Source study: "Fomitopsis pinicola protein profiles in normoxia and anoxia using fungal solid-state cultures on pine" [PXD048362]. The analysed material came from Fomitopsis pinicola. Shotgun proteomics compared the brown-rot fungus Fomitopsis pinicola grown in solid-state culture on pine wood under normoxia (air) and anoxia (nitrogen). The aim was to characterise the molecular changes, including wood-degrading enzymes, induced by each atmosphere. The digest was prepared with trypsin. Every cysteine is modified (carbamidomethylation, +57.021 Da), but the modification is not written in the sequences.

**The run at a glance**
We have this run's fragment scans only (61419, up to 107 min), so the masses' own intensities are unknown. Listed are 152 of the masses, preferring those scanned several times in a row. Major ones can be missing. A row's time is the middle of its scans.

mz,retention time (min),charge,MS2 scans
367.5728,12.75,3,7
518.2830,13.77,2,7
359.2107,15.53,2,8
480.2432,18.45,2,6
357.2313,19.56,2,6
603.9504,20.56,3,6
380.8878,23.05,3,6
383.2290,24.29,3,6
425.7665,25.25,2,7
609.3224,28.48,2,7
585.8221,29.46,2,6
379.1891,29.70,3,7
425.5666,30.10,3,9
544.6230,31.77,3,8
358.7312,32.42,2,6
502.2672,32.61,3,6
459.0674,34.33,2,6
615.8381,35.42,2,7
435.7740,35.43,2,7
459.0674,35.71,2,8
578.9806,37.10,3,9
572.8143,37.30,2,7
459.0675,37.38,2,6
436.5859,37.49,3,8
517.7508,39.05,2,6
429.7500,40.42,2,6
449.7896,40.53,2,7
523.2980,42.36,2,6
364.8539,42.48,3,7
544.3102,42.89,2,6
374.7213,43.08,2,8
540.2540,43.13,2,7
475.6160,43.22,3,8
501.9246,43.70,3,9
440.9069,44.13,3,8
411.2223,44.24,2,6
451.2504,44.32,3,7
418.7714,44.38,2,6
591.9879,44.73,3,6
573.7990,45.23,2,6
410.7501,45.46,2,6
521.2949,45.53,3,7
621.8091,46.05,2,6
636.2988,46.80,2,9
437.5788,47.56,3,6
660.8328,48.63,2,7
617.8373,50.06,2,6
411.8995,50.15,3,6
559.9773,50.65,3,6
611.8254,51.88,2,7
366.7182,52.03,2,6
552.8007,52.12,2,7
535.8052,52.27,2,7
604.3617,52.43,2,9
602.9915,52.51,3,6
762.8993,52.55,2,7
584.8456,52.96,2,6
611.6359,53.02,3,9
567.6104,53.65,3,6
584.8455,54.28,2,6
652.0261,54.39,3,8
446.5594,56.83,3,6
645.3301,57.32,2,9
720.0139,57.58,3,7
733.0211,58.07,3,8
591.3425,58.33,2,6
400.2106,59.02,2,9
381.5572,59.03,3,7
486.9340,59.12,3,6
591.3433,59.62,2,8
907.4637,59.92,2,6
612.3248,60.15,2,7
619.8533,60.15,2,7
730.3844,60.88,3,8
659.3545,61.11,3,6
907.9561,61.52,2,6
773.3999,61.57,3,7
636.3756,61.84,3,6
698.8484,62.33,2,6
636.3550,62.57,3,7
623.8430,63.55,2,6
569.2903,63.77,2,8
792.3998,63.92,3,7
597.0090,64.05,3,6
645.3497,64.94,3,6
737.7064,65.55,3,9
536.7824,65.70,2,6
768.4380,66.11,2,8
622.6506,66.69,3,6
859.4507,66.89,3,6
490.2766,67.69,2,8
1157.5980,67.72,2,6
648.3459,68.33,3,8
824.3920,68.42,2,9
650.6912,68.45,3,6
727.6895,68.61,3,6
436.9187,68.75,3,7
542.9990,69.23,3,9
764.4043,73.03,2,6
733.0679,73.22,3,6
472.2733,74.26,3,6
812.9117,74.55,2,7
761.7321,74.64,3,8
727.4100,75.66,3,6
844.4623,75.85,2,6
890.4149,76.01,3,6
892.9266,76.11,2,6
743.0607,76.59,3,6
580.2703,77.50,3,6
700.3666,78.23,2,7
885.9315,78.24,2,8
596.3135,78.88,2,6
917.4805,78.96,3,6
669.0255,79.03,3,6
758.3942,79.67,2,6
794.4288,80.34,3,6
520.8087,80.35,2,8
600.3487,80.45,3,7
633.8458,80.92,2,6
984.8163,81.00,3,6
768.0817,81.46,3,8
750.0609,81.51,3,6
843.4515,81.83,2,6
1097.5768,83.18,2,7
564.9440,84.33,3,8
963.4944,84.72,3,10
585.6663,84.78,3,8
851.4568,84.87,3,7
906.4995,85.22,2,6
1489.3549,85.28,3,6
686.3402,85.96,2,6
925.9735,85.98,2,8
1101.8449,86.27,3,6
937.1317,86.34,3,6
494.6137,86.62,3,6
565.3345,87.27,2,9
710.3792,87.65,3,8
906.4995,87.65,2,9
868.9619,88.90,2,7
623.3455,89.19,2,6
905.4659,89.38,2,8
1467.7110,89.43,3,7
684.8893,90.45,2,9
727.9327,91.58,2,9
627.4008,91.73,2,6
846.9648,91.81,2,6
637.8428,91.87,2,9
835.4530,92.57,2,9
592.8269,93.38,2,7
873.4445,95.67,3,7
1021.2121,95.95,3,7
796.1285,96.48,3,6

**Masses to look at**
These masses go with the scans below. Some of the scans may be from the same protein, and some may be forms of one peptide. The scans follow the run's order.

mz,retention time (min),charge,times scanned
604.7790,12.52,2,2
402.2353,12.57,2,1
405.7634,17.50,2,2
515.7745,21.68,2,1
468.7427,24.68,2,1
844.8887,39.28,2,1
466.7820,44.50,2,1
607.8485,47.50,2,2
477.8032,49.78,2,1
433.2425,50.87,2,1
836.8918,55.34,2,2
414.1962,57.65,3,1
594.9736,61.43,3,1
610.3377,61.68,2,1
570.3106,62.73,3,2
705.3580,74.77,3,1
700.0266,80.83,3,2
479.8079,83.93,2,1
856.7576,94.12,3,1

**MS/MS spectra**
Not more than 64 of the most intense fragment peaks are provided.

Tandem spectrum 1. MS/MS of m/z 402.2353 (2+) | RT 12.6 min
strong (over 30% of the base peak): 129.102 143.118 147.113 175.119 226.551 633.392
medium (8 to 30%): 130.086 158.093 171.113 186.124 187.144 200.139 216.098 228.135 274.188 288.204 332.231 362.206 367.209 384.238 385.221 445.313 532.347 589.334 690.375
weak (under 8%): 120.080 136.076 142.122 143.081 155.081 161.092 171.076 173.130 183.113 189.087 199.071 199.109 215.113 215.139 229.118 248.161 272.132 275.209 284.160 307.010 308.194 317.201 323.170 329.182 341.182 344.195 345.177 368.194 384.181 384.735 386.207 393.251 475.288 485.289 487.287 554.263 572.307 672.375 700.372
Best hit: ITNINTK
Estimated confidence: 99%
From: Protein kinase domain-containing protein (FOMPIDRAFT_1024553, S8E5T7, Fomitopsis schrenkii)
Peak assignments: [(129.10, "y1-H2O+"), (130.09, "y1-NH3+"), (147.11, "y1+"), (187.14, "a2+"), (215.14, "b2+"), (248.16, "y2+"), (329.18, "b3+"), (344.20, "y3-H2O+"), (345.18, "y3-NH3+"), (362.21, "y3+"), (475.29, "y4+"), (572.31, "y5-NH3+"), (589.33, "y5+"), (690.38, "y6+")]

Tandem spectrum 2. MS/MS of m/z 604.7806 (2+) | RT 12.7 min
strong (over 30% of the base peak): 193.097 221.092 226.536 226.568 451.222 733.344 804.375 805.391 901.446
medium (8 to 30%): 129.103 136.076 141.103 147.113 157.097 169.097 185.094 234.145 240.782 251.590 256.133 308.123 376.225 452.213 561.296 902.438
Best hit: GYSPAGN(+0.98)GQGTAK
Estimated confidence: 95%
From: Protein kinase domain-containing protein (FOMPIDRAFT_1024553, S8E5T7, Fomitopsis schrenkii)
Peak assignments: [(129.10, "y1-H2O+"), (136.08, "immonium Y"), (141.10, "int PA-CO"), (147.11, "y1+"), (169.10, "int PA"), (193.10, "a2+"), (221.09, "b2+"), (308.12, "b3+"), (376.23, "y4+"), (451.22, "y10++"), (561.30, "y6+"), (733.34, "y8+"), (804.38, "y9+"), (901.45, "y10+")]

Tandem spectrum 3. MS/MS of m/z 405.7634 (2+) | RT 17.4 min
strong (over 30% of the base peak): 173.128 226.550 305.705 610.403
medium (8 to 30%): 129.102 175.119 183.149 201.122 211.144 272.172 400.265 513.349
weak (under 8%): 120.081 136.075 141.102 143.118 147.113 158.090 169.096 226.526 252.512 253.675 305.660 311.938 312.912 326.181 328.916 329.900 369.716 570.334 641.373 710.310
Best hit: SLPIKPR
Estimated confidence: 85%
Competing matches: none of these, 15%
From: Protein kinase domain-containing protein (FOMPIDRAFT_1024553, S8E5T7, Fomitopsis schrenkii)
Peak assignments: [(158.09, "y1-NH3+"), (173.13, "a2+"), (175.12, "y1+"), (183.15, "int LP-CO"), (201.12, "b2+"), (211.14, "int LP"), (272.17, "y2+"), (305.71, "y5++"), (400.27, "y3+"), (513.35, "y4+"), (610.40, "y5+")]

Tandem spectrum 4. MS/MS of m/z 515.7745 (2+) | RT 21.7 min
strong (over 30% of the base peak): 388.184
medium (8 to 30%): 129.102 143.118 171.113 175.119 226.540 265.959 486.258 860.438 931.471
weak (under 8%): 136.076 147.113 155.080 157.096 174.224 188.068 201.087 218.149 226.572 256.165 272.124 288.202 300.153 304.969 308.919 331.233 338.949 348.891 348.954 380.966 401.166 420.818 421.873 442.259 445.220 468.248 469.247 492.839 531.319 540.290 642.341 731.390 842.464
Best hit: VAEAEAELAK
Estimated confidence: 99%
From: N1221-domain-containing protein (FOMPIDRAFT_1022279, S8G012, Fomitopsis schrenkii)
Peak assignments: [(129.10, "y1-H2O+"), (143.12, "a2+"), (147.11, "y1+"), (171.11, "b2+"), (218.15, "y2+"), (272.12, "int AEA"), (300.15, "b3+"), (331.23, "y3+"), (401.17, "int AEAE"), (442.26, "y4-H2O+"), (531.32, "y5+"), (642.34, "y6-H2O+"), (731.39, "y7+"), (860.44, "y8+"), (931.47, "y9+")]

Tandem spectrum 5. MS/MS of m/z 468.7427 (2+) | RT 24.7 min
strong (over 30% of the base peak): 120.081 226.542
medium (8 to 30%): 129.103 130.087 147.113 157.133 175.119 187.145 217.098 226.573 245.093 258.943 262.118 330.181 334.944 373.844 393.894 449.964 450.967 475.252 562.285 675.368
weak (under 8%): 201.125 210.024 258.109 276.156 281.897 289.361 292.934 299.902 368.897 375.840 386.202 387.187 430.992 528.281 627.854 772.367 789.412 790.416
Best hit: FNISAQEK
Estimated confidence: 99%
From: N1221-domain-containing protein (FOMPIDRAFT_1022279, S8G012, Fomitopsis schrenkii)
Peak assignments: [(120.08, "immonium F"), (129.10, "y1-H2O+"), (130.09, "y1-NH3+"), (147.11, "y1+"), (201.13, "int IS"), (245.09, "b2-NH3+"), (258.11, "int QE"), (262.12, "b2+"), (276.16, "y2+"), (386.20, "y3-H2O+"), (387.19, "y3-NH3+"), (475.25, "y4+"), (562.29, "y5+"), (675.37, "y6+"), (772.37, "b7-H2O+"), (789.41, "y7+")]

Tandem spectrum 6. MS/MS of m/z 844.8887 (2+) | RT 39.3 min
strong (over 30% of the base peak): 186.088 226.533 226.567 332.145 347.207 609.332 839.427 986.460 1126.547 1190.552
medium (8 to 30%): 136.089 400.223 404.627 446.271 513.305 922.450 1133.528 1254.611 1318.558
Best hit: NAANQGFM(+15.99)TEYVATR
Estimated confidence: 99%
From: Protein kinase domain-containing protein (FOMPIDRAFT_1024553, S8E5T7, Fomitopsis schrenkii)
Peak assignments: [(186.09, "b2+"), (347.21, "y3+"), (446.27, "y4+"), (609.33, "y5+"), (839.43, "y7+"), (986.46, "y8+"), (1126.55, "y10-CH4SO+"), (1133.53, "y9+"), (1190.55, "y10+"), (1254.61, "y11-CH4SO+")]

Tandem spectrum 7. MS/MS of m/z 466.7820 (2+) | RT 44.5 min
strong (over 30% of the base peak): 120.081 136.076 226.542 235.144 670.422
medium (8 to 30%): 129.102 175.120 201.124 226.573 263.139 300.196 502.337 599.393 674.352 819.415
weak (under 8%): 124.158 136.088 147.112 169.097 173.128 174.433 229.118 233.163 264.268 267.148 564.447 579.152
Best hit: YVAPTLIR
Estimated confidence: 98%
From: Aldehyde dehydrogenase (FOMPIDRAFT_62497, S8DP25, Fomitopsis schrenkii)
Peak assignments: [(136.08, "immonium Y"), (169.10, "int AP"), (175.12, "y1+"), (235.14, "a2+"), (263.14, "b2+"), (300.20, "y5++"), (502.34, "y4+"), (599.39, "y5+"), (670.42, "y6+")]

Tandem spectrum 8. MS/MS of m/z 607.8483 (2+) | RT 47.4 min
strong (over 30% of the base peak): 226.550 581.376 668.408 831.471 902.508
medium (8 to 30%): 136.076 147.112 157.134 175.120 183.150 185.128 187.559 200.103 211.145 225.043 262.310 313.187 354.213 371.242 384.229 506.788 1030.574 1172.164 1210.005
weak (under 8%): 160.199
Best hit: LAQAYSPIPVR
Estimated confidence: 99%
From: N1221-domain-containing protein (FOMPIDRAFT_1022279, S8G012, Fomitopsis schrenkii)
Peak assignments: [(136.08, "immonium Y"), (157.13, "a2+"), (175.12, "y1+"), (183.15, "int PI-CO"), (185.13, "b2+"), (200.10, "int AQ"), (211.15, "int PI"), (313.19, "b3+"), (354.21, "y3-NH3+"), (371.24, "y3+"), (581.38, "y5+"), (668.41, "y6+"), (831.47, "y7+"), (902.51, "y8+"), (1030.57, "y9+")]

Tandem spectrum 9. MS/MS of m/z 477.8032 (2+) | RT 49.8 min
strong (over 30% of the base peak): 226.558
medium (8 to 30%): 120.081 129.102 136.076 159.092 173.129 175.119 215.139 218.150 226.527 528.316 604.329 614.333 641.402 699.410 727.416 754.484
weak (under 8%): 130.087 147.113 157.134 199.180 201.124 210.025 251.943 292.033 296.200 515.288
Best hit: VTILPNGLK
Estimated confidence: 95%
From: N1221-domain-containing protein (FOMPIDRAFT_1022279, S8G012, Fomitopsis schrenkii)
Peak assignments: [(129.10, "y1-H2O+"), (130.09, "y1-NH3+"), (147.11, "y1+"), (173.13, "a2+"), (201.12, "b2+"), (296.20, "b3-H2O+"), (528.32, "y5+"), (641.40, "y6+"), (754.48, "y7+")]

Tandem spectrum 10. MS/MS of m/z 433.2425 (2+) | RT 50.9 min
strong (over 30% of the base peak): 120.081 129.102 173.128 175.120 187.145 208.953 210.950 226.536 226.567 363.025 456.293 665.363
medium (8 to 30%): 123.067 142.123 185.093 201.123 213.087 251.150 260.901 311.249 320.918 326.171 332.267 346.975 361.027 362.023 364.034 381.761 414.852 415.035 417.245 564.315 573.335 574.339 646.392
Best hit: SLTFLER
Estimated confidence: 95%
From: F-box domain-containing protein (FOMPIDRAFT_1085927, S8E904, Fomitopsis schrenkii)
Peak assignments: [(120.08, "immonium F"), (173.13, "a2+"), (175.12, "y1+"), (201.12, "b2+"), (417.25, "y3+"), (564.32, "y4+"), (665.36, "y5+")]

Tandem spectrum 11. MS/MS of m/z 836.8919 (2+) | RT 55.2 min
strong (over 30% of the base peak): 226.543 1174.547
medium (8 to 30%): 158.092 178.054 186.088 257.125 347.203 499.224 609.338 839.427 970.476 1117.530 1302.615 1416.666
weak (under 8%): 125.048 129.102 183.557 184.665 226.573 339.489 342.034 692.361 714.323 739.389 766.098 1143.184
Compared with scan 6, this peptide measures about 15.99 Da lighter. The peaks in common include that scan's b2+, y3+, y5+ and y7+. Shifted by that mass: that scan's y8+ to 970.48, y9+ to 1117.53, y10+ to 1174.55.
Best hit: NAANQGFMTEYVATR
Estimated confidence: 99%
From: Protein kinase domain-containing protein (FOMPIDRAFT_1024553, S8E5T7, Fomitopsis schrenkii)
Peak assignments: [(158.09, "a2+"), (186.09, "b2+"), (257.13, "b3+"), (347.20, "y3+"), (499.22, "b5+"), (609.34, "y5+"), (839.43, "y7+"), (970.48, "y8+"), (1117.53, "y9+"), (1174.55, "y10+"), (1302.62, "y11+"), (1416.67, "y12+")]

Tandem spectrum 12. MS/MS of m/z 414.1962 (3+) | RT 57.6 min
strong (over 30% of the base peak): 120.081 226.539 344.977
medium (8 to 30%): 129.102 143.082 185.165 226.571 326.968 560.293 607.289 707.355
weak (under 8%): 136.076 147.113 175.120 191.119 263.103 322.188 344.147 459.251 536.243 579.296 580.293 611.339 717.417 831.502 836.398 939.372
Best hit: AAFDEFTHFR
Estimated confidence: 99%
From: Aldehyde dehydrogenase (FOMPIDRAFT_62497, S8DP25, Fomitopsis schrenkii)
Peak assignments: [(120.08, "immonium F"), (143.08, "b2+"), (175.12, "y1+"), (322.19, "y2+"), (459.25, "y3+"), (560.29, "y4+"), (707.36, "y5+"), (836.40, "y6+")]

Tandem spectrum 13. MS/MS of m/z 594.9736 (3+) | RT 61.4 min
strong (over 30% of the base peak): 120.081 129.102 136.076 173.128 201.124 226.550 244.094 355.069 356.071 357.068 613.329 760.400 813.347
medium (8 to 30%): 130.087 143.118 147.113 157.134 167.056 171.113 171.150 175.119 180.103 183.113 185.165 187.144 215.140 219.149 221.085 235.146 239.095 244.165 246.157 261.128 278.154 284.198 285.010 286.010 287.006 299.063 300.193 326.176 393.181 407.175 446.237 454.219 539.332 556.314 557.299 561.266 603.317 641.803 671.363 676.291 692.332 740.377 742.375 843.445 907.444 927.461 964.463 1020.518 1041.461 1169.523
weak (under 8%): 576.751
Best hit: SLVVTLQDIHDDAEAR with an M+1 precursor
Estimated confidence: 99%
From: Intradiol ring-cleavage dioxygenases domain-containing protein (FOMPIDRAFT_1153495, S8DN30, Fomitopsis schrenkii)
Peak assignments: [(173.13, "a2+"), (175.12, "y1+"), (183.11, "b2-H2O+"), (201.12, "b2+"), (246.16, "y2+"), (300.19, "b3+"), (407.18, "y7++"), (446.24, "y4+"), (561.27, "y5+"), (576.75, "y10-NH3++"), (641.80, "y11++"), (676.29, "y6+"), (692.33, "y12++"), (813.35, "y7+"), (1041.46, "y9+"), (1169.52, "y10+")]

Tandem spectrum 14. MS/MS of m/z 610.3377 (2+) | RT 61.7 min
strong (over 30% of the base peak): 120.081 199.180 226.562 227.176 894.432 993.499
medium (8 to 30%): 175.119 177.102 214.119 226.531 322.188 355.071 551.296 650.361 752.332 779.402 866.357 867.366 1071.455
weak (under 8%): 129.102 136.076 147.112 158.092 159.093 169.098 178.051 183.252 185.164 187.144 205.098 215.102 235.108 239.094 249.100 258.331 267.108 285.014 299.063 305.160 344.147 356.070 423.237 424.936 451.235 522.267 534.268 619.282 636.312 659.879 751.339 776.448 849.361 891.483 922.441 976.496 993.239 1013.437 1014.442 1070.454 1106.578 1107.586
Best hit: LIVDEVQTFR
Estimated confidence: 99%
From: Protein kinase domain-containing protein (FOMPIDRAFT_1024553, S8E5T7, Fomitopsis schrenkii)
Peak assignments: [(120.08, "immonium F"), (158.09, "y1-NH3+"), (175.12, "y1+"), (199.18, "a2+"), (215.10, "int VD"), (227.18, "b2+"), (305.16, "y2-NH3+"), (322.19, "y2+"), (344.15, "int VDE"), (423.24, "y3+"), (534.27, "y4-NH3+"), (551.30, "y4+"), (650.36, "y5+"), (779.40, "y6+"), (894.43, "y7+"), (993.50, "y8+"), (1106.58, "y9+"), (1107.59, "y9+ isotope")]
Looks chimeric with: FGFDDNAEFR (2+), giving b2+ 205.10, y4+ 522.27, y5+ 636.31, y6+ 751.34, y8+ 1013.44, y9+ 1070.45

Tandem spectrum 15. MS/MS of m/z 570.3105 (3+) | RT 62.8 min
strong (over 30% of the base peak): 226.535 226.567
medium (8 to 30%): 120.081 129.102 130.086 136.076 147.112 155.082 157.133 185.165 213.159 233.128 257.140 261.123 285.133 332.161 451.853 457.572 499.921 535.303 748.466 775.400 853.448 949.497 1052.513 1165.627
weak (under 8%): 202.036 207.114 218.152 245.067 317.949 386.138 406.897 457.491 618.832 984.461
Best hit: LVPYAIDEADKLYAK
Estimated confidence: 90%
From: N1221-domain-containing protein (FOMPIDRAFT_1022279, S8G012, Fomitopsis schrenkii)
Peak assignments: [(129.10, "y1-H2O+"), (130.09, "y1-NH3+"), (136.08, "immonium Y"), (147.11, "y1+"), (185.17, "a2+"), (213.16, "b2+"), (218.15, "y2+"), (332.16, "int PYA"), (618.83, "y11++"), (1052.51, "y9+"), (1165.63, "y10+")]

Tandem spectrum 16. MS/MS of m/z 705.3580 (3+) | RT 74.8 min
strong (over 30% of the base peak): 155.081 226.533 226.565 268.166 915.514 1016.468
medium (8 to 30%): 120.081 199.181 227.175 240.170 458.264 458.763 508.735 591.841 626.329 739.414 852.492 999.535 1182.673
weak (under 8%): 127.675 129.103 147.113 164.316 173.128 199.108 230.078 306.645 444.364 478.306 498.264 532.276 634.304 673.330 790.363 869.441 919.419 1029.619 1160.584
Best hit: LLHFDIIM(+15.99)VPEEESQAAR
Estimated confidence: 99%
From: Intradiol ring-cleavage dioxygenases domain-containing protein (FOMPIDRAFT_1153495, S8DN30, Fomitopsis schrenkii)
Peak assignments: [(120.08, "immonium F"), (199.18, "a2+"), (227.18, "b2+"), (508.74, "y9++"), (532.28, "y5+"), (626.33, "b5+"), (739.41, "b6+"), (790.36, "y7+"), (852.49, "b7+"), (919.42, "y8+"), (999.54, "b8+"), (1016.47, "y9+")]

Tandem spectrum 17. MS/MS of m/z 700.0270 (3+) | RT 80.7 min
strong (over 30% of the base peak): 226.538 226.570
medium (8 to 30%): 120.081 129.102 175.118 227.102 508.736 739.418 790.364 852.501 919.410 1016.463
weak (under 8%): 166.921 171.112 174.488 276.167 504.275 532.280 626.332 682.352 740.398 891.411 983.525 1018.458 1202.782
Relative to scan 16, this peptide measures about 15.99 Da lighter. Recurring here: that scan's b5+, b6+, b7+, y5+, y7+, y8+, y9+ and y9++. Shifted by that mass: scan 16's b8+ to 983.53.
Best hit: LLHFDIIMVPEEESQAAR
Estimated confidence: 99%
From: Intradiol ring-cleavage dioxygenases domain-containing protein (FOMPIDRAFT_1153495, S8DN30, Fomitopsis schrenkii)
Peak assignments: [(120.08, "immonium F"), (175.12, "y1+"), (508.74, "y9++"), (532.28, "y5+"), (626.33, "b5+"), (739.42, "b6+"), (790.36, "y7+"), (852.50, "b7+"), (919.41, "y8+"), (983.53, "b8+"), (1016.46, "y9+")]

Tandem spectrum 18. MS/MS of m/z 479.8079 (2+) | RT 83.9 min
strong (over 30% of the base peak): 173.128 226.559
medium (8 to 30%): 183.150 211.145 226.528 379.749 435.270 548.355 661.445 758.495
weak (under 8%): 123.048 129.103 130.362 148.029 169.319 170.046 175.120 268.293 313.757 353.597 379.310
Best hit: SLPLLFIR
Estimated confidence: 99%
From: Beta-trefoil DNA-binding domain-containing protein (FOMPIDRAFT_1141437, S8EFX7, Fomitopsis schrenkii)
Peak assignments: [(173.13, "a2+"), (175.12, "y1+"), (379.75, "y6++"), (435.27, "y3+"), (548.36, "y4+"), (661.45, "y5+"), (758.50, "y6+")]

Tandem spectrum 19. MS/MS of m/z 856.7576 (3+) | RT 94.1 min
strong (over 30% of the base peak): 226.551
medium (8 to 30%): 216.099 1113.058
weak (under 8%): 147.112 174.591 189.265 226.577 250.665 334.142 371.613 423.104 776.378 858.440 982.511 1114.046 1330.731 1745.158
Best hit: SQQPLSDAHFQSFIYQTLCGLK
Estimated confidence: 60%
Competing matches: none of these, 40%
From: Protein kinase domain-containing protein (FOMPIDRAFT_1024553, S8E5T7, Fomitopsis schrenkii), if the peptide is right
Peak assignments: [(147.11, "y1+"), (216.10, "b2+"), (982.51, "y8+"), (1113.06, "y19++")]

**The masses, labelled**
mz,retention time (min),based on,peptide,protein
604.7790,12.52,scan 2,GYSPAGN(+0.98)GQGTAK,Protein kinase domain-containing protein (S8E5T7)
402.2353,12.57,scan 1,ITNINTK,Protein kinase domain-containing protein (S8E5T7)
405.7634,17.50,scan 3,SLPIKPR,Protein kinase domain-containing protein (S8E5T7)
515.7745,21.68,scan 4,VAEAEAELAK,N1221-domain-containing protein (S8G012)
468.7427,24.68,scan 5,FNISAQEK,N1221-domain-containing protein (S8G012)
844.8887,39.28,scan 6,NAANQGFM(+15.99)TEYVATR,Protein kinase domain-containing protein (S8E5T7)
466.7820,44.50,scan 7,YVAPTLIR,Aldehyde dehydrogenase (S8DP25)
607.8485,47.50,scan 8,LAQAYSPIPVR,N1221-domain-containing protein (S8G012)
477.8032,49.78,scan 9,VTILPNGLK,N1221-domain-containing protein (S8G012)
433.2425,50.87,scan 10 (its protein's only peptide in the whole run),SLTFLER,F-box domain-containing protein (S8E904) (rests on one peptide)
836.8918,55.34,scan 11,NAANQGFMTEYVATR,Protein kinase domain-containing protein (S8E5T7)
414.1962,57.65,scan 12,AAFDEFTHFR,Aldehyde dehydrogenase (S8DP25)
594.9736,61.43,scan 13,SLVVTLQDIHDDAEAR with an M+1 precursor,Intradiol ring-cleavage dioxygenases domain-containing protein (S8DN30)
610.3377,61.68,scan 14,LIVDEVQTFR,Protein kinase domain-containing protein (S8E5T7)
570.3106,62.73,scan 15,LVPYAIDEADKLYAK,N1221-domain-containing protein (S8G012)
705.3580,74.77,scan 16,LLHFDIIM(+15.99)VPEEESQAAR,Intradiol ring-cleavage dioxygenases domain-containing protein (S8DN30)
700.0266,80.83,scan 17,LLHFDIIMVPEEESQAAR,Intradiol ring-cleavage dioxygenases domain-containing protein (S8DN30)
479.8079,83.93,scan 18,SLPLLFIR,Beta-trefoil DNA-binding domain-containing protein (S8EFX7)
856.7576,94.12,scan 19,SQQPLSDAHFQSFIYQTLCGLK (uncertain),"Protein kinase domain-containing protein (S8E5T7), if the peptide is right"

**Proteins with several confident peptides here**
- Scans 1, 2, 3, 6, 11 and 14: 5 peptides of Protein kinase domain-containing protein (FOMPIDRAFT_1024553, S8E5T7, Fomitopsis schrenkii). These scans cover residues 50-56, 171-198, 273-279 and 352-361 of its 438 residues. Scan 19 may belong here too.
- Scans 4, 5, 8, 9 and 15: 5 peptides of N1221-domain-containing protein (FOMPIDRAFT_1022279, S8G012, Fomitopsis schrenkii). These scans cover residues 176-183, 333-343, 426-440, 503-512 and 699-707 of its 1073 residues.
- Scans 7 and 12: 2 peptides of Aldehyde dehydrogenase (FOMPIDRAFT_62497, S8DP25, Fomitopsis schrenkii). These scans cover residues 325-332 and 427-436 of its 444 residues.
- Scans 13, 16 and 17: 2 peptides of Intradiol ring-cleavage dioxygenases domain-containing protein (FOMPIDRAFT_1153495, S8DN30, Fomitopsis schrenkii). These scans cover residues 238-253 and 265-282 of its 297 residues.